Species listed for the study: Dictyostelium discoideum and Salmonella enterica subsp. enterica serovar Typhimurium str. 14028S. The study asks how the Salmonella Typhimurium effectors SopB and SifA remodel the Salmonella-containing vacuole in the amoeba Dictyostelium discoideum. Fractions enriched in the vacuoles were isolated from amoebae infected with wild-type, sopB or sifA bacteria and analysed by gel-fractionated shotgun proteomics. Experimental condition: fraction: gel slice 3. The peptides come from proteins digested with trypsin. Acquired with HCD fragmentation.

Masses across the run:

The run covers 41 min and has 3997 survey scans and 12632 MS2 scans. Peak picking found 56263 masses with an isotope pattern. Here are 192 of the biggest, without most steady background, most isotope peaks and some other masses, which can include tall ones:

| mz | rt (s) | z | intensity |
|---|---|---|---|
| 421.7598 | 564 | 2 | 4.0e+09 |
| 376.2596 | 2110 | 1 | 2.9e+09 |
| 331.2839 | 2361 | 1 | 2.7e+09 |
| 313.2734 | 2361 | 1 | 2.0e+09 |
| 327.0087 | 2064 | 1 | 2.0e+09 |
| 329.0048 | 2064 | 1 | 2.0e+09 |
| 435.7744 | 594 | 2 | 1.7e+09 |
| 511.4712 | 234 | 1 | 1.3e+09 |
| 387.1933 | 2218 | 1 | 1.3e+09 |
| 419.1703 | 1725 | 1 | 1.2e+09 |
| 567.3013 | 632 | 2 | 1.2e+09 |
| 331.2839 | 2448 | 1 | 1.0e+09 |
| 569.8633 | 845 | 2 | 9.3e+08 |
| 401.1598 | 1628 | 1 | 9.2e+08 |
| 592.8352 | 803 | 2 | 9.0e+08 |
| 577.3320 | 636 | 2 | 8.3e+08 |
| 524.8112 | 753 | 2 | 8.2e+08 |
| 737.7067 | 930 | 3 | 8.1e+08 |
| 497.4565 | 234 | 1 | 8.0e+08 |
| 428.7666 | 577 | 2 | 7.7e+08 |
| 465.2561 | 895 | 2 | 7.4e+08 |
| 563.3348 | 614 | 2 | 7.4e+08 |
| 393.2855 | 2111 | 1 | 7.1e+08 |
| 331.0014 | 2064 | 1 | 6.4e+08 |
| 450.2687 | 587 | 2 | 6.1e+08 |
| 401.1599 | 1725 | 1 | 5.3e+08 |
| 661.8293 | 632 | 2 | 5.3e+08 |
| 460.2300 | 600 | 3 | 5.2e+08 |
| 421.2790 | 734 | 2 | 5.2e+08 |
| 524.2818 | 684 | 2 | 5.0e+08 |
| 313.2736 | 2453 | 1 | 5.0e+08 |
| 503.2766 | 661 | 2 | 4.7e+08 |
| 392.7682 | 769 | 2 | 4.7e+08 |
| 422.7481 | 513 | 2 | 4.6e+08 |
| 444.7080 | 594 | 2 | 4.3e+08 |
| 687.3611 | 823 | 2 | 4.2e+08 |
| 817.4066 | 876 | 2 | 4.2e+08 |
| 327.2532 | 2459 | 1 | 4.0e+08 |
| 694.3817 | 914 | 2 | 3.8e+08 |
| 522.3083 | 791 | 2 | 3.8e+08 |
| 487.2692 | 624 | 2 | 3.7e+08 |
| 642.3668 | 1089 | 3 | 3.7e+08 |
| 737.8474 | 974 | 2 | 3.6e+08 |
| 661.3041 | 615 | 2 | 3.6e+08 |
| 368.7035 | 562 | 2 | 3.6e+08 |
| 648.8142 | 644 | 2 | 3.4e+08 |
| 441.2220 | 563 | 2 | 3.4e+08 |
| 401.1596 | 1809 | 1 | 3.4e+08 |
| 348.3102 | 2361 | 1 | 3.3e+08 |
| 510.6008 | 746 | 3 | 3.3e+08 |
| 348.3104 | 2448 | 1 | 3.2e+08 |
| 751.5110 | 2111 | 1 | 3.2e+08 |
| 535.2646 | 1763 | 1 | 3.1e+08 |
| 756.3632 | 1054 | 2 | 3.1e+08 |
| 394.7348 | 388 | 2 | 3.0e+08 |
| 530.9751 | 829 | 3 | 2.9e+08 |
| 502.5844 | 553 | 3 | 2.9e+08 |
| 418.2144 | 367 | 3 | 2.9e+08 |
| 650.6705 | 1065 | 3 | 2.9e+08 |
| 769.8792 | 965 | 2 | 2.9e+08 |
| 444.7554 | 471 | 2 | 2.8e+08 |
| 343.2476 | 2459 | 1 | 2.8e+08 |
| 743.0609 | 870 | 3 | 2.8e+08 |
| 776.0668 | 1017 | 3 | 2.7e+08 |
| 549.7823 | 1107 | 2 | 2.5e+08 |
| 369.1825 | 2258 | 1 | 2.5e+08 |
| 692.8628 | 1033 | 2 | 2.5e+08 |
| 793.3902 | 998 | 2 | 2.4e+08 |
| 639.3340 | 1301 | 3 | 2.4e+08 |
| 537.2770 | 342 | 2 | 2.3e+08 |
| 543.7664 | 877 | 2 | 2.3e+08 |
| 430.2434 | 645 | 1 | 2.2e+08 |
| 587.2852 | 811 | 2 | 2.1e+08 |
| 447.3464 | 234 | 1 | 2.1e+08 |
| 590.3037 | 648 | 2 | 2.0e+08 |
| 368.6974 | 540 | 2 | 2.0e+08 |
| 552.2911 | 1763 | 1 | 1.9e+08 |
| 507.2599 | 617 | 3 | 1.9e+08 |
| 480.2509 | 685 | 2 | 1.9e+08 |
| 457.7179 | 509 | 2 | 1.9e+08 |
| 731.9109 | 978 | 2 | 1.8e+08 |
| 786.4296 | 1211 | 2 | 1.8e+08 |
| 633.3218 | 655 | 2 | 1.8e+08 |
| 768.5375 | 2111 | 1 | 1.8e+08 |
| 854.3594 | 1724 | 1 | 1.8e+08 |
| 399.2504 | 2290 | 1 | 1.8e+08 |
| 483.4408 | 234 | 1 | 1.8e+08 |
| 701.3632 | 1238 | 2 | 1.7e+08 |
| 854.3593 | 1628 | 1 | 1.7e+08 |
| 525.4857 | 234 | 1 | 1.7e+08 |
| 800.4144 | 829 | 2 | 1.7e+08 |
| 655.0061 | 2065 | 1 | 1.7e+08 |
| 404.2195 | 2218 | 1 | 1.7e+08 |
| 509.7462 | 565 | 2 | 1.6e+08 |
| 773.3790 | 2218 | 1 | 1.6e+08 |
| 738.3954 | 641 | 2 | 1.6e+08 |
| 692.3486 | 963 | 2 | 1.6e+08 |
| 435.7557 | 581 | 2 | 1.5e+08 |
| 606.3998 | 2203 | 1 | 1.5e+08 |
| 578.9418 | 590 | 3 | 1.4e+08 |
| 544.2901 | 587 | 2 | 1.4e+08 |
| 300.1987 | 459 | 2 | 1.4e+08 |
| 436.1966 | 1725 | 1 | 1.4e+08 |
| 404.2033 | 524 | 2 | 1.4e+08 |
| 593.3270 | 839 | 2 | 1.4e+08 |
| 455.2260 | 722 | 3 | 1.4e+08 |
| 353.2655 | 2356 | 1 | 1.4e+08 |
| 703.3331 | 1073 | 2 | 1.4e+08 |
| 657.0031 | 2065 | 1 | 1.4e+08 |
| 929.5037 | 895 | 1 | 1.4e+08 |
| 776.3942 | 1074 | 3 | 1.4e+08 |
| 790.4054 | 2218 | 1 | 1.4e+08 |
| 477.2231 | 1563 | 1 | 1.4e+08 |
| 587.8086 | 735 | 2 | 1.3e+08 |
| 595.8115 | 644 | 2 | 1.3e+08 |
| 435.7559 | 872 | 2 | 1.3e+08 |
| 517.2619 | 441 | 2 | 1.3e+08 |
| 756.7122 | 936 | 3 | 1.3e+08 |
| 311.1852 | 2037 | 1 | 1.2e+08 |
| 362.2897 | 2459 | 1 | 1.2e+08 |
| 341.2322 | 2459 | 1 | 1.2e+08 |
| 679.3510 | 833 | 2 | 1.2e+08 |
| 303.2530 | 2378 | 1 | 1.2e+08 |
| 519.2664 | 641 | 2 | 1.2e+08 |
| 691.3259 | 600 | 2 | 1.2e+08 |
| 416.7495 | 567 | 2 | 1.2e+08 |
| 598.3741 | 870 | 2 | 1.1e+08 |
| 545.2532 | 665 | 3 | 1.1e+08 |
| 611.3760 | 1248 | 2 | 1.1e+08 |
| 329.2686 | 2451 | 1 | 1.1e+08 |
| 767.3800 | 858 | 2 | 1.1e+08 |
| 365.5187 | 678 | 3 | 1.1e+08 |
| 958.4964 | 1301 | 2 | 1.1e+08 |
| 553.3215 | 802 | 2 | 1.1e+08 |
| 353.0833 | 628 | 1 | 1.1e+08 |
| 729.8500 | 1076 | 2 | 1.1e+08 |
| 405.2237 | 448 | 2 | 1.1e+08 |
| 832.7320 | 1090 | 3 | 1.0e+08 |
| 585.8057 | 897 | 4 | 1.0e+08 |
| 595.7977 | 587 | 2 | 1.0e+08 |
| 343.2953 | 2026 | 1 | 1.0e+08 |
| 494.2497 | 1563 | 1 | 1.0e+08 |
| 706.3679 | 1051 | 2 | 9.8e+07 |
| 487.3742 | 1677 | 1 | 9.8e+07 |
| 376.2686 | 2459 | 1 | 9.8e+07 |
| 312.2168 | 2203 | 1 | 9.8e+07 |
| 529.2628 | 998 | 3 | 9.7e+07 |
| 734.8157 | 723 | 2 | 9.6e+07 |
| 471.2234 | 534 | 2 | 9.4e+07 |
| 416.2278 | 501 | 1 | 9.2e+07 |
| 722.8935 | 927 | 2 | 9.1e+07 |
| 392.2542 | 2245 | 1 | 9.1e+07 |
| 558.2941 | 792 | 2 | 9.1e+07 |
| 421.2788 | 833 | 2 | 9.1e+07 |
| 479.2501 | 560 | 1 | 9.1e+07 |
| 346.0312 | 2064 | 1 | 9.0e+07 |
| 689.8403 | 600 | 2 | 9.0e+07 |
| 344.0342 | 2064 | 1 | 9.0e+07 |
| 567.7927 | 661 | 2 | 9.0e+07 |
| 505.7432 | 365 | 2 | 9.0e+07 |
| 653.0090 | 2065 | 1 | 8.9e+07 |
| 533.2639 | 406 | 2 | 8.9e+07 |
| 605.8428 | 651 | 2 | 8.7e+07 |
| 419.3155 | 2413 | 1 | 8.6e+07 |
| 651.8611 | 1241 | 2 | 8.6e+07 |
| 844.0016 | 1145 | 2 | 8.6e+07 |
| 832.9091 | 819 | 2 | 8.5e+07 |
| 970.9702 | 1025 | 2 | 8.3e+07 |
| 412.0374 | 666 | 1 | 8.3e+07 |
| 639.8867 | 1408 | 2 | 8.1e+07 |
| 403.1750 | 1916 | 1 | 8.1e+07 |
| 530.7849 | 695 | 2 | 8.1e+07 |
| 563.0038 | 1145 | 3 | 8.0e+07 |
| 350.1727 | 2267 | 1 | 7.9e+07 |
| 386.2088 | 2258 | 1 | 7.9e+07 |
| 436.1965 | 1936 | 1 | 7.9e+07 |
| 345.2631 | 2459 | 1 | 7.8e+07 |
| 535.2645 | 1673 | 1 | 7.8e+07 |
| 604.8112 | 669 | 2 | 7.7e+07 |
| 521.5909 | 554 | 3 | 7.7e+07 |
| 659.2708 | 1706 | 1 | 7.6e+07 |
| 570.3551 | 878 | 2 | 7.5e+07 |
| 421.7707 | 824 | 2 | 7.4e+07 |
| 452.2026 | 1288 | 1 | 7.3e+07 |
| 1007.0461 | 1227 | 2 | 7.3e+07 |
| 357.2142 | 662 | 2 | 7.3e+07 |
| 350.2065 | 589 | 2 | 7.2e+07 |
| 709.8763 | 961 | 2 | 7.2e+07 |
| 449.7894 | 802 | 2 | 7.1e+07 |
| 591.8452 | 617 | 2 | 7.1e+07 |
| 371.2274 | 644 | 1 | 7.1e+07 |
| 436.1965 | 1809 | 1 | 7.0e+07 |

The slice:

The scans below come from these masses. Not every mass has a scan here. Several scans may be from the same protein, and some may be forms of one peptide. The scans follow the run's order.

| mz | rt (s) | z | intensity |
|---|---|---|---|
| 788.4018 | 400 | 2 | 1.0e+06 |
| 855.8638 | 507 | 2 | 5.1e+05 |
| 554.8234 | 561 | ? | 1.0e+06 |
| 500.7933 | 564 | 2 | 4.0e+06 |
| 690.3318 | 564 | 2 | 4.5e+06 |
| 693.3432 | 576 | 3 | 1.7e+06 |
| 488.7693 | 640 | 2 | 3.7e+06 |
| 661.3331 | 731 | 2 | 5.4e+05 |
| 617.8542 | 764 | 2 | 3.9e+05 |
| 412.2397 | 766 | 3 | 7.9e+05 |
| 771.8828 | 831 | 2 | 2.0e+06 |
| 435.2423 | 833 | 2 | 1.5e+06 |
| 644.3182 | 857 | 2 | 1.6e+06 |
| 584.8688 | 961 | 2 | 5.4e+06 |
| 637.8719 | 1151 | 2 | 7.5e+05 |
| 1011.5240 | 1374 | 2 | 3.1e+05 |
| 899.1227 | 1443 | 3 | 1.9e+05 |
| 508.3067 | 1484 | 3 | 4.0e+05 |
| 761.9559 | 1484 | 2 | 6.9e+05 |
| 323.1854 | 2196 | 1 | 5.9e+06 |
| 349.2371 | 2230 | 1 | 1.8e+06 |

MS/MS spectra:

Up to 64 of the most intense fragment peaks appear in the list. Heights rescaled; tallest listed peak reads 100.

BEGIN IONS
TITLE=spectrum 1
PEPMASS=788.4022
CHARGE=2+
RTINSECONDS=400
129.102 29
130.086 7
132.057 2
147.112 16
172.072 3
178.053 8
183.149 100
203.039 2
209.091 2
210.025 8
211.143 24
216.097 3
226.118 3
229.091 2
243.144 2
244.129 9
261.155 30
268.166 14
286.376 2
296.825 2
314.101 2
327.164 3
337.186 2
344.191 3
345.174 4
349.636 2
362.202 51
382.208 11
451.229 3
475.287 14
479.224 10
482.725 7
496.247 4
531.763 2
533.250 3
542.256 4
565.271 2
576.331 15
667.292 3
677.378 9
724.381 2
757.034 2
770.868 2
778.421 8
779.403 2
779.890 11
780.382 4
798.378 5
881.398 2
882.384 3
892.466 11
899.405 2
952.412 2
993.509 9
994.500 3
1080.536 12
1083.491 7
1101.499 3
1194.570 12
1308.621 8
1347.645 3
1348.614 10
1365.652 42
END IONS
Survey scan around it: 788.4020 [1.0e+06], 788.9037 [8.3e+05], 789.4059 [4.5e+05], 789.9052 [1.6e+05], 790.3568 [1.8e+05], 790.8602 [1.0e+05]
Interpretation: PIGNNSTNTTTITNK
Conf.: near certain
Peak identities: a2 = 183.149; y3 = 362.202; y13 = 1365.652; y2 = 261.155; y1-H2O = 129.102; b2 = 211.143; y1 = 147.112; y5 = 576.331; b3 = 268.166; y4 = 475.287; y10 = 1080.536; y11 = 1194.570; precursor-NH3(2+) = 779.890; y8 = 892.466; b4 = 382.208; y13-NH3 = 1348.614; b5-NH3 = 479.224; y6 = 677.378; y9 = 993.509; y2-NH3 = 244.129; y7 = 778.421; y12 = 1308.621; b11-H2O = 1083.491; y1-NH3 = 130.086; b8 = 798.378; b5 = 496.247; y3-NH3 = 345.174; b9-NH3 = 882.384; internal TN = 216.097; internal GN = 172.072; y3-H2O = 344.191; y13-H2O = 1347.645; b11 = 1101.499; b7-NH3 = 667.292; internal NN = 229.091; b9 = 899.405; precursor-H2O(2+) = 779.403; b6-H2O = 565.271; y2-H2O = 243.144; y10-H2O(2+) = 531.763; b9-H2O = 881.398

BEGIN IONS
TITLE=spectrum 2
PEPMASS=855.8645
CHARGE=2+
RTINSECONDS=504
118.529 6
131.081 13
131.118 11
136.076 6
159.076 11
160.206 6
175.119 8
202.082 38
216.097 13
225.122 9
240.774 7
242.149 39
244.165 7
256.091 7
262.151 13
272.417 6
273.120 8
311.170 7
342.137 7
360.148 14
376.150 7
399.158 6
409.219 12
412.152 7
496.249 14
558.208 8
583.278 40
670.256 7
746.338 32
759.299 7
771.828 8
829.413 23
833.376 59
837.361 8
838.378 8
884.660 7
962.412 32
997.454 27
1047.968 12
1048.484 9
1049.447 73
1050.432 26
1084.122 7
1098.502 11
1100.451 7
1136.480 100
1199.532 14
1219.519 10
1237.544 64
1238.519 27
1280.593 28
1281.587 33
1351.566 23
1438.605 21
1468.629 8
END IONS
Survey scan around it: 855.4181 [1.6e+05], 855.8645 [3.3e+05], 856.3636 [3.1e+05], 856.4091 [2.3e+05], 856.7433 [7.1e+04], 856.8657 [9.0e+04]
Interpretation: SANSNTSSESYSSFSR
Conf.: near certain
Peak identities: y10 = 1136.480; y9 = 1049.447; y11 = 1237.544; y7 = 833.376; y5 = 583.278; internal NS = 202.082; y8 = 962.412; y6 = 746.338; y12 = 1351.566; y13 = 1438.605; b4 = 360.148; y4 = 496.249; a2 = 131.081; y2 = 262.151; internal NT = 216.097; y3 = 409.219; b2 = 159.076; y11-H2O = 1219.519; y1 = 175.119; b3 = 273.120; b6-NH3 = 558.208; b4-H2O = 342.137; b3-NH3 = 256.091; immonium Y = 136.076

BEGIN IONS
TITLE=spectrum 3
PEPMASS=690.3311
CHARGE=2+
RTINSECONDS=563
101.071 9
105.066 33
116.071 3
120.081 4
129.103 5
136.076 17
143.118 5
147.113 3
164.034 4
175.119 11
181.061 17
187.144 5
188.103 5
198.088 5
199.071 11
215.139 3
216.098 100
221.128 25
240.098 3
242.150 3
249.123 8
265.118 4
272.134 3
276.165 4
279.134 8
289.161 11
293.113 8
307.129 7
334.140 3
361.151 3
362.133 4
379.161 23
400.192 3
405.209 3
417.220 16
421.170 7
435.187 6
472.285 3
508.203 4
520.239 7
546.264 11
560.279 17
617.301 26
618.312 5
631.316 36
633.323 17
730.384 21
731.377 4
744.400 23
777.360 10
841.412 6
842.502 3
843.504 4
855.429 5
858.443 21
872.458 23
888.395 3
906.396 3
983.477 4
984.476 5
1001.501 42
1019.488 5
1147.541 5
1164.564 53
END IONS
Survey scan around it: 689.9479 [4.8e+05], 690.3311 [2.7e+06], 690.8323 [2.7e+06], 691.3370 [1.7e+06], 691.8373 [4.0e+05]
Interpretation: NTYLFSATM(ox)TSK
Conf.: toss-up
Peak identities: b2 = 216.098; y10 = 1164.564; y9 = 1001.501; b3 = 379.161; immonium Y = 136.076; b2-NH3 = 199.071; y9-NH3 = 984.476; y10-NH3 = 1147.541; b2-H2O = 198.088; a2 = 188.103; y1-H2O = 129.103; y9-H2O = 983.477; immonium F = 120.081; b3-NH3 = 362.133; y1 = 147.113; b3-H2O = 361.151

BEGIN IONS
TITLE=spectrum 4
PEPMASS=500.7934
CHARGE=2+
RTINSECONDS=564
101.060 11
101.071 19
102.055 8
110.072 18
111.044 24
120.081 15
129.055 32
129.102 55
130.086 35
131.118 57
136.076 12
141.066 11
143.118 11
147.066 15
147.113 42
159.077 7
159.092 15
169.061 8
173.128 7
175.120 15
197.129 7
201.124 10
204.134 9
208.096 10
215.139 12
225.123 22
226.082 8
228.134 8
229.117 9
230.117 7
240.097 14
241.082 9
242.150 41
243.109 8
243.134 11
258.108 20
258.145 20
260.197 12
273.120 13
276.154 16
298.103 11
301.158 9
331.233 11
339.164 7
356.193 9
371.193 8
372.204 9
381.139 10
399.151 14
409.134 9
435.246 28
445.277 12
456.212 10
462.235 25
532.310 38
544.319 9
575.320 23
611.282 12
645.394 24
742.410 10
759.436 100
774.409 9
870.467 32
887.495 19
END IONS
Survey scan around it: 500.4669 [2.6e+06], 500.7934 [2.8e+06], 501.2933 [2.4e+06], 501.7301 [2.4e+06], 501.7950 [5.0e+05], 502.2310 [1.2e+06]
Interpretation: IQNLSNALK
Conf.: near certain
Peak identities: y7 = 759.436; y1-H2O = 129.102; y1 = 147.113; b2 = 242.150; y5 = 532.310; y1-NH3 = 130.086; y8-NH3 = 870.467; y8-H2O(2+) = 435.246; y6 = 645.394; b2-NH3 = 225.123; y5-NH3(2+) = 258.145; immonium Q = 101.071; y8 = 887.495; internal SNA = 273.120; y4 = 445.277; y2 = 260.197; y3 = 331.233; y7-NH3 = 742.410; internal LS = 201.124; b3 = 356.193; internal QN = 243.109; internal NL = 228.134; internal LS-CO = 173.128; b3-NH3 = 339.164

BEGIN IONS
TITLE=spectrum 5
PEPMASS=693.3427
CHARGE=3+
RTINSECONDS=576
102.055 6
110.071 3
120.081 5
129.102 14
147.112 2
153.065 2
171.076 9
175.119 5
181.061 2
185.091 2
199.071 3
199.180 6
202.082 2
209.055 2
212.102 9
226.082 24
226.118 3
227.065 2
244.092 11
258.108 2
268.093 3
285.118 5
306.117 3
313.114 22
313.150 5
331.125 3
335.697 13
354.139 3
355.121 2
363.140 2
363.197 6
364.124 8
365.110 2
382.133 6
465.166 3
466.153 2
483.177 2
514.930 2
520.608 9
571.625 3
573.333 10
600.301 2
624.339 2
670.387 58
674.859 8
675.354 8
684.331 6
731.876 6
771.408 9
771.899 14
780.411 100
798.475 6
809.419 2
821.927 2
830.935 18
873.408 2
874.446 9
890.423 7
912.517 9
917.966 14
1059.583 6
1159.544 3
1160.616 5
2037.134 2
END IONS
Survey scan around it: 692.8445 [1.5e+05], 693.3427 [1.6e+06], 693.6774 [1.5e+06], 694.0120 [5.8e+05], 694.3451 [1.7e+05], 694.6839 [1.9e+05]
Interpretation: ENSSTPNTSTFNKPPITSR
Conf.: near certain
Peak identities: y14(2+) = 780.411; y6 = 670.387; b2-H2O = 226.082; b3-H2O = 313.114; y15(2+) = 830.935; y14-NH3(2+) = 771.899; y17(2+) = 917.966; y6(2+) = 335.697; b2 = 244.092; y5 = 573.333; internal PN = 212.102; y16(2+) = 874.446; y14-H2O(2+) = 771.408; y8 = 912.517; y12(2+) = 674.859; y13(2+) = 731.876; y3 = 363.197; y9 = 1059.583; a1 = 102.055; y7 = 798.475; y1 = 175.119; immonium F = 120.081; internal TPN = 313.150; b3 = 331.125; internal NS = 202.082; y15-H2O(2+) = 821.927; y11(2+) = 624.339; b2-NH3 = 227.065

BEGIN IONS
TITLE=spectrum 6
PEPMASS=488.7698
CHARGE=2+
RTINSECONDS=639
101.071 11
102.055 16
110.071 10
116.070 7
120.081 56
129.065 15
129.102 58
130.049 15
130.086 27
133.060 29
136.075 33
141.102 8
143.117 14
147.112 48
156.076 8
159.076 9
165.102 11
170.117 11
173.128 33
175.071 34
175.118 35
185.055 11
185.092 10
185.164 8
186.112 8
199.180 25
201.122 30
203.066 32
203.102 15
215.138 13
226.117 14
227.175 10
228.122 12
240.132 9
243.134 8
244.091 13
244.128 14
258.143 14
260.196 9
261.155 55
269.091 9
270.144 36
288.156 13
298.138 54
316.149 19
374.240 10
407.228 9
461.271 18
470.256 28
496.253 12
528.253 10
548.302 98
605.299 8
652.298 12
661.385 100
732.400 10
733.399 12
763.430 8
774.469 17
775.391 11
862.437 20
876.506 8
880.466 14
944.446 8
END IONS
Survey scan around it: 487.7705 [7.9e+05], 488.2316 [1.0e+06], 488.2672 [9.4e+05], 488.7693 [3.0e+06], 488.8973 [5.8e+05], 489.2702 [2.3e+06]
Interpretation: DSIISSINK
Conf.: near certain
Peak identities: y6 = 661.385; y5 = 548.302; y1-H2O = 129.102; y2 = 261.155; b3-H2O = 298.138; y1 = 147.112; a2 = 175.071; internal SI-CO = 173.128; b2 = 203.066; internal SI = 201.122; y1-NH3 = 130.086; internal II-CO = 199.180; b3 = 316.149; y4 = 461.271; y7 = 774.469; y2-NH3 = 244.128; a3 = 288.156; b2-H2O = 185.055; y3 = 374.240; internal II = 227.175

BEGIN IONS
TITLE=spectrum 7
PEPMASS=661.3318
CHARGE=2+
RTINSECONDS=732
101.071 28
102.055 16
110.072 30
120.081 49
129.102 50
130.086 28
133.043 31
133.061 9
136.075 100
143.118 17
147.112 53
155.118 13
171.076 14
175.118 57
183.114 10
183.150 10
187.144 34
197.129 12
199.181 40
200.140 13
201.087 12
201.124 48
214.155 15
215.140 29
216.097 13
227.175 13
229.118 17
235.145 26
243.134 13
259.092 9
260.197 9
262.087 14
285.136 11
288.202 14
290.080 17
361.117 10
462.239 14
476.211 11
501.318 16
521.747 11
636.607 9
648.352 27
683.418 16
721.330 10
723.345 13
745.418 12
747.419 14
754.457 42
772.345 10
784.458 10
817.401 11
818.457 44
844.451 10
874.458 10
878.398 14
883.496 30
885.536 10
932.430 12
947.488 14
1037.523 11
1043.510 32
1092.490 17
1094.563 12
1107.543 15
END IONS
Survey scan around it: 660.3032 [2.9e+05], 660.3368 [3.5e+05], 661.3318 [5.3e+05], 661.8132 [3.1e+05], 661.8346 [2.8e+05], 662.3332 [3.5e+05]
Interpretation: LTC(cam)EAVM(ox)NVLR
Conf.: near certain
Peak identities: y1 = 175.118; y7 = 818.457; y7-CH4SO = 754.457; a2 = 187.144; immonium C(cam) = 133.043; b2 = 215.140; y5 = 648.352; y4 = 501.318; y6-CH4SO = 683.418; immonium E = 102.055; y9 = 1107.543; y6 = 747.419; y8 = 947.488; y2 = 288.202; b2-H2O = 197.129; internal C(cam)EA = 361.117

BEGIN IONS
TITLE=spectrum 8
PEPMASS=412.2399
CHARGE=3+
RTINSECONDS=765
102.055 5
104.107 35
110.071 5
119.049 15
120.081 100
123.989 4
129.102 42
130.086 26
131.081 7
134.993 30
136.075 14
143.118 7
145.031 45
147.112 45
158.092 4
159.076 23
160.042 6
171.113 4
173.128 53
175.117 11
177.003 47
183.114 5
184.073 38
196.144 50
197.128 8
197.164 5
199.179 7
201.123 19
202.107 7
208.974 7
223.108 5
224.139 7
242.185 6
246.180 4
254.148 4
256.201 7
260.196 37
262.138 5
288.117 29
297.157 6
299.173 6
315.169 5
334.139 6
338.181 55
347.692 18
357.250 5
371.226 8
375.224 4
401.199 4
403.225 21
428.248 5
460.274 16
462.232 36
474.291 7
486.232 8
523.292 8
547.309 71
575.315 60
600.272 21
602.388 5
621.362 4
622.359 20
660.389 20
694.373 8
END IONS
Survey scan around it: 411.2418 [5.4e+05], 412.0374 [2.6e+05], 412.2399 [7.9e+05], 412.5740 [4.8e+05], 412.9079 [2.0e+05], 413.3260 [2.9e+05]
Interpretation: KGEFLLSAELK
Conf.: near certain
Peak identities: immonium F = 120.081; y5 = 547.309; b5 = 575.315; y1 = 147.112; y1-H2O = 129.102; y2 = 260.196; b4 = 462.232; internal SAE = 288.117; y1-NH3 = 130.086; y6 = 660.389; y4 = 460.274; y3-H2O = 371.226; internal GEF = 334.139; b3-H2O = 297.157; y2-H2O = 242.185; immonium E = 102.055; b4-NH3(2+) = 223.108; b3 = 315.169; internal LSAE = 401.199

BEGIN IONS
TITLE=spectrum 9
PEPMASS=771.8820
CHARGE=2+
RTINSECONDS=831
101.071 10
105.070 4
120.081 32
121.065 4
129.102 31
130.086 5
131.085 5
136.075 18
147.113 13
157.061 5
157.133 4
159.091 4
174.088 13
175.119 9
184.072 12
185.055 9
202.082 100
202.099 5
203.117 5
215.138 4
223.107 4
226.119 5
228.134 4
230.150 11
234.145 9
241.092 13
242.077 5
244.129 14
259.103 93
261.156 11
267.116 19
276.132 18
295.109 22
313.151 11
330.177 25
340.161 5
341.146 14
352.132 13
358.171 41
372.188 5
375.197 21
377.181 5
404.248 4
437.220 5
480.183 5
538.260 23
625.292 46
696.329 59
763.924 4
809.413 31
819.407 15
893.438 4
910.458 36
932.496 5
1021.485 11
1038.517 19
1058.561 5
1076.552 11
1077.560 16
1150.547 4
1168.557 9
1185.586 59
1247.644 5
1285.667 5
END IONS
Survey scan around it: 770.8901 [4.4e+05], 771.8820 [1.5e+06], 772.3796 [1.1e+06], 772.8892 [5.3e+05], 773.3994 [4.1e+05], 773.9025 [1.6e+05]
Interpretation: NSGVFQTIASYNNK
Conf.: near certain
Peak identities: b2 = 202.082; b3 = 259.103; y10 = 1185.586; y6 = 696.329; y5 = 625.292; b4 = 358.171; y8 = 910.458; immonium F = 120.081; y1-H2O = 129.102; y7 = 809.413; a4 = 330.177; y4 = 538.260; y3 = 375.197; y9 = 1038.517; immonium Y = 136.075; internal FQ = 276.132; y2-NH3 = 244.129; b4-NH3 = 341.146; b3-H2O = 241.092; a2 = 174.088; y1 = 147.113; b2-H2O = 184.072; y9-NH3 = 1021.485; y2 = 261.156; immonium Q = 101.071; b2-NH3 = 185.055; b11 = 1168.557; internal FQT = 377.181; b4-H2O = 340.161; y1-NH3 = 130.086; b3-NH3 = 242.077; b11-H2O = 1150.547; internal TI = 215.138; y8-NH3 = 893.438

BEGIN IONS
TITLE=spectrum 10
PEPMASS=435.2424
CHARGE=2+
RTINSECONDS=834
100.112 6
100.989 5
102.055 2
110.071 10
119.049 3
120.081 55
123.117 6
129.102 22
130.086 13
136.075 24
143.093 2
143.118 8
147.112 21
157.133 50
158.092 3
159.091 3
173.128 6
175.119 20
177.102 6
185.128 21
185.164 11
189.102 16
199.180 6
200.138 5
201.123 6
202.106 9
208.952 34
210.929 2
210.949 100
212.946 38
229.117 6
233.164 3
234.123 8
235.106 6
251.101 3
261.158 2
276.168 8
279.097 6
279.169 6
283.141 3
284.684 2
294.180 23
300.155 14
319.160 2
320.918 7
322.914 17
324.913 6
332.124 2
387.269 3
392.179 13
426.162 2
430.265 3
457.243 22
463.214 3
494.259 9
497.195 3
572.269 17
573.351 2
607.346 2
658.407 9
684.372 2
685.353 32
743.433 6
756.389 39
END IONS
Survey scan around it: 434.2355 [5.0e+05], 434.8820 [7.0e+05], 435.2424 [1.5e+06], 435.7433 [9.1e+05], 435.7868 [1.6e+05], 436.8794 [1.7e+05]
Interpretation: LAIDYFK
Conf.: near certain
Peak identities: immonium F = 120.081; a2 = 157.133; y6 = 756.389; y5 = 685.353; immonium Y = 136.075; y2 = 294.180; y1-H2O = 129.102; y3 = 457.243; b2 = 185.128; y1 = 147.112; y4 = 572.269; internal AID = 300.155; y1-NH3 = 130.086; internal IDY = 392.179; y2-H2O = 276.168; internal AIDY = 463.214; internal DYF = 426.162

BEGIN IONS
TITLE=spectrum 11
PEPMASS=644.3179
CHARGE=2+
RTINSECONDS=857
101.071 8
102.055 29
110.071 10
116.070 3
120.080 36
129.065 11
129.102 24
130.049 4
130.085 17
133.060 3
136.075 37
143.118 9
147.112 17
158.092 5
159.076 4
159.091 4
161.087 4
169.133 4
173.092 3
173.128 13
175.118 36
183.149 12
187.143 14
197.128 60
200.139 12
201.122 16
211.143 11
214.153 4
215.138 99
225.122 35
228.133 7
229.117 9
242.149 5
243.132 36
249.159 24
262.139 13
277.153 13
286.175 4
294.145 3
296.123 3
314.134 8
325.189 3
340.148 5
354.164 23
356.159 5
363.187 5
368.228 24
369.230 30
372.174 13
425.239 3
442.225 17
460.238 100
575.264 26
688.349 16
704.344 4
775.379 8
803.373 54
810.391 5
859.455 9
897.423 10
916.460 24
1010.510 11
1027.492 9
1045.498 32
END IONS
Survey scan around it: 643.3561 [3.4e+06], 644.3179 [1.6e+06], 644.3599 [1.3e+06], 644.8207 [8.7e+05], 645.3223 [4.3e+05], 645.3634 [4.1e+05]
Interpretation: EIEIDIDPTDK
Conf.: near certain
Peak identities: y4 = 460.238; a2 = 215.138; y7 = 803.373; b2 = 243.132; b2-H2O = 225.122; y9 = 1045.498; a1 = 102.055; y5 = 575.264; y1-H2O = 129.102; y8 = 916.460; b3-H2O = 354.164; y1 = 147.112; y4-H2O = 442.225; y1-NH3 = 130.085; y6 = 688.349; internal ID-CO = 201.122; b3 = 372.174; y2 = 262.139; y9-H2O = 1027.492; internal ID = 229.117; internal DPT = 314.134; y3 = 363.187; b7-H2O = 810.391; internal DPT-H2O = 296.123

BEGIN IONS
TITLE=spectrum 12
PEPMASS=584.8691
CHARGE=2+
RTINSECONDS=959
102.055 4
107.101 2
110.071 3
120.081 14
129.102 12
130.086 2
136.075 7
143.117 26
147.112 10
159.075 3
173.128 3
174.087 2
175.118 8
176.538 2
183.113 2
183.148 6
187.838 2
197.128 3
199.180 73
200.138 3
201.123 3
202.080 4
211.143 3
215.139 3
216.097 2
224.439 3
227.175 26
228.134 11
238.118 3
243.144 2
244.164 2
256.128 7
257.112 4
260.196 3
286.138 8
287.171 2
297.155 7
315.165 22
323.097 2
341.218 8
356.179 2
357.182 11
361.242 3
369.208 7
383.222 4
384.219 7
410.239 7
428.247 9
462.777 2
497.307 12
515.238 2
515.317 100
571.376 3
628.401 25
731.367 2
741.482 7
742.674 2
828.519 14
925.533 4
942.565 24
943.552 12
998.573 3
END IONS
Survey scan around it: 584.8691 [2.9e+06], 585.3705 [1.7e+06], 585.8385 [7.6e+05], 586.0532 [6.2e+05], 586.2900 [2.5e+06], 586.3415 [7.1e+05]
Interpretation: LLNSLIPGTIK
Conf.: near certain
Peak identities: y5 = 515.317; a2 = 199.180; b2 = 227.175; y6 = 628.401; y9 = 942.565; internal LNS = 315.165; y8 = 828.519; y1-H2O = 129.102; y5-H2O = 497.307; internal LN = 228.134; y1 = 147.112; b4 = 428.247; b3 = 341.218; y7 = 741.482; internal PGT = 256.128; internal LNS-H2O = 297.155; b4-H2O = 410.239; internal IP-CO = 183.148; internal NS = 202.080; y9-NH3 = 925.533; internal GT = 159.075; internal TI = 215.139; internal SL-CO = 173.128; internal TI-H2O = 197.128; y2 = 260.196; internal PGT-H2O = 238.118; y3 = 361.242; internal LN-CO = 200.138; internal SL = 201.123; internal IP = 211.143; y1-NH3 = 130.086; internal SL-H2O = 183.113; y9-H2O(2+) = 462.777; internal NS-CO = 174.087

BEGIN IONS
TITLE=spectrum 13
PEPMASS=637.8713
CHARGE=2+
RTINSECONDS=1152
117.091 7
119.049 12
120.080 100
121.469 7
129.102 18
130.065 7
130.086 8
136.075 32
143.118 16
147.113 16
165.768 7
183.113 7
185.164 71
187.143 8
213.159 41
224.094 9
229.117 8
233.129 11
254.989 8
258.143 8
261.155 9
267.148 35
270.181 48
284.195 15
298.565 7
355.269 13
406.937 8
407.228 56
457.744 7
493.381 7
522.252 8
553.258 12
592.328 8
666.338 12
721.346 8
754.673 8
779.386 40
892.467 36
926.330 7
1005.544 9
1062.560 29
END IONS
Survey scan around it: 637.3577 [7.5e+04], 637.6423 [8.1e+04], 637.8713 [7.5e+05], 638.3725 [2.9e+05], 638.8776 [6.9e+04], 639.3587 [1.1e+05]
Interpretation: VLGILGSLDPYK
Conf.: near certain
Peak identities: a2 = 185.164; y3 = 407.228; b3 = 270.181; b2 = 213.159; y7 = 779.386; y8 = 892.467; immonium Y = 136.075; y10 = 1062.560; y1-H2O = 129.102; y1 = 147.113; internal LGI = 284.195; y9 = 1005.544; y1-NH3 = 130.086; internal LD = 229.117; y4 = 522.252; internal LGS = 258.143

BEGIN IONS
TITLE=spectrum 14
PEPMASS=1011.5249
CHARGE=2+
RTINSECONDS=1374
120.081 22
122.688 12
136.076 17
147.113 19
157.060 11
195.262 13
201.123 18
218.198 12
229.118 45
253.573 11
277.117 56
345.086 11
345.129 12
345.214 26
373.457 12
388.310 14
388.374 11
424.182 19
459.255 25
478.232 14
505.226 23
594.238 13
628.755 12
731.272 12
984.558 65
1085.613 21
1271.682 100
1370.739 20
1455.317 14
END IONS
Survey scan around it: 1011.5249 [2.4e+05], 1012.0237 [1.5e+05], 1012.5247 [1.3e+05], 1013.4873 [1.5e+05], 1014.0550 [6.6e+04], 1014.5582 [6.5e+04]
Interpretation: DIFEFVGETPITTLNPTK
Conf.: near certain
Peak identities: y12 = 1271.682; y9 = 984.558; internal FE = 277.117; b2 = 229.118; y3 = 345.214; y4 = 459.255; b4 = 505.226; immonium F = 120.081; y10 = 1085.613; y13 = 1370.739; y1 = 147.113; a2 = 201.123

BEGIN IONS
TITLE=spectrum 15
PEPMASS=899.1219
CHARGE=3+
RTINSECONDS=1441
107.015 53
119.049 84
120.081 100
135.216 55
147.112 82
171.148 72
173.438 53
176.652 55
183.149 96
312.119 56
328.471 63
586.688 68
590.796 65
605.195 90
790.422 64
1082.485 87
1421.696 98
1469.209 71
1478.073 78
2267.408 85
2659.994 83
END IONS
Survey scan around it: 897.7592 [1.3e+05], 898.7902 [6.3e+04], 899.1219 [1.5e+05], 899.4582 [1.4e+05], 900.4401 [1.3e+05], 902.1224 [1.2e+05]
Interpretation: no peptide assigned

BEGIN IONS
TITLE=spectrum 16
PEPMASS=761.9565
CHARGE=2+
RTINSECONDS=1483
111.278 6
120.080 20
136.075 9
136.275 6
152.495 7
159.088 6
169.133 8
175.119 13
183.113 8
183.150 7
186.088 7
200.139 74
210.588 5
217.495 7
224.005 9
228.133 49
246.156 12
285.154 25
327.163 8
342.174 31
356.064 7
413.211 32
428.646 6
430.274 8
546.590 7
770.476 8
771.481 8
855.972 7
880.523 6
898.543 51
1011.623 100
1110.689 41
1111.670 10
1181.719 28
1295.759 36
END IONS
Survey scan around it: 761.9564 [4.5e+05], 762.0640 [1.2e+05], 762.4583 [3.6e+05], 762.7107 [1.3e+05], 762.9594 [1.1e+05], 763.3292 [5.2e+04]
Interpretation: NINAVIQNLLAIAR
Conf.: near certain
Peak identities: y9 = 1011.623; a2 = 200.139; y8 = 898.543; b2 = 228.133; y10 = 1110.689; y12 = 1295.759; b4 = 413.211; b3 = 342.174; y11 = 1181.719; internal NAV = 285.154; y1 = 175.119; y2 = 246.156; y4 = 430.274; y7 = 770.476; internal NA = 186.088

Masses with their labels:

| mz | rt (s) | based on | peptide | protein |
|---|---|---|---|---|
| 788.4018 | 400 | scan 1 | PIGNNSTNTTTITNK | Calponin-homology (CH) domain-containing protein (Q55FS4) |
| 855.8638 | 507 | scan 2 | SANSNTSSESYSSFSR | Calponin-homology (CH) domain-containing protein (Q55FS4) |
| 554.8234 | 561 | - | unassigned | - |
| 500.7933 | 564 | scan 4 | IQNLSNALK | Calponin-homology (CH) domain-containing protein (Q55FS4) |
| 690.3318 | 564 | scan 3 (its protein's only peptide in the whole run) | NTYLFSATM(ox)TSK (only a guess) | ddx47, if the peptide is right (rests on one peptide) |
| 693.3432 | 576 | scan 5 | ENSSTPNTSTFNKPPITSR | Calponin-homology (CH) domain-containing protein (Q55FS4) |
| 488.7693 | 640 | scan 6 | DSIISSINK | Calponin-homology (CH) domain-containing protein (Q55FS4) |
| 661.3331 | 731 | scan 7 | LTC(cam)EAVM(ox)NVLR | tor |
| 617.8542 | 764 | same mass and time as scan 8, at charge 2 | KGEFLLSAELK | Calponin-homology (CH) domain-containing protein (Q55FS4) |
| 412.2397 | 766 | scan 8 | KGEFLLSAELK | Calponin-homology (CH) domain-containing protein (Q55FS4) |
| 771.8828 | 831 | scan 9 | NSGVFQTIASYNNK | Calponin-homology (CH) domain-containing protein (Q55FS4) |
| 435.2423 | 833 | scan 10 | LAIDYFK | Uncharacterized protein (Q55E18) |
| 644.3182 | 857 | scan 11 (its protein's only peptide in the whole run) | EIEIDIDPTDK | nedd8 (rests on one peptide) |
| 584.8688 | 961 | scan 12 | LLNSLIPGTIK | Calponin-homology (CH) domain-containing protein (Q55FS4) |
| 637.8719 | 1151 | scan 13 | VLGILGSLDPYK | tor |
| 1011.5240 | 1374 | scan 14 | DIFEFVGETPITTLNPTK | Uncharacterized protein (Q55E18) |
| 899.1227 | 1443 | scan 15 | unassigned | - |
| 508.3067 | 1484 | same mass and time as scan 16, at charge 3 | NINAVIQNLLAIAR | Calponin-homology (CH) domain-containing protein (Q55FS4) |
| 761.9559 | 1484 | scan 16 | NINAVIQNLLAIAR | Calponin-homology (CH) domain-containing protein (Q55FS4) |
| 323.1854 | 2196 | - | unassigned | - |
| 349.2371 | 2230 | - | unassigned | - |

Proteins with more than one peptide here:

- Scans 1, 2, 4, 5, 6, 8, 9, 12 and 16: 9 peptides of Calponin-homology (CH) domain-containing protein (DDB_G0267974, Q55FS4). These scans cover residues 75-85, 129-142, 249-257, 299-307, 372-385, 435-453 and 575-616 of its 954 residues.
- Scans 7 and 13: 2 peptides of Serine/threonine-protein kinase tor (tor, Q86C65). These scans cover residues 773-784 and 2206-2216 of its 2380 residues.
- Scans 10 and 14: 2 peptides of Uncharacterized protein (DDB_G0269432, Q55E18). These scans cover residues 345-362 and 555-561 of its 1060 residues.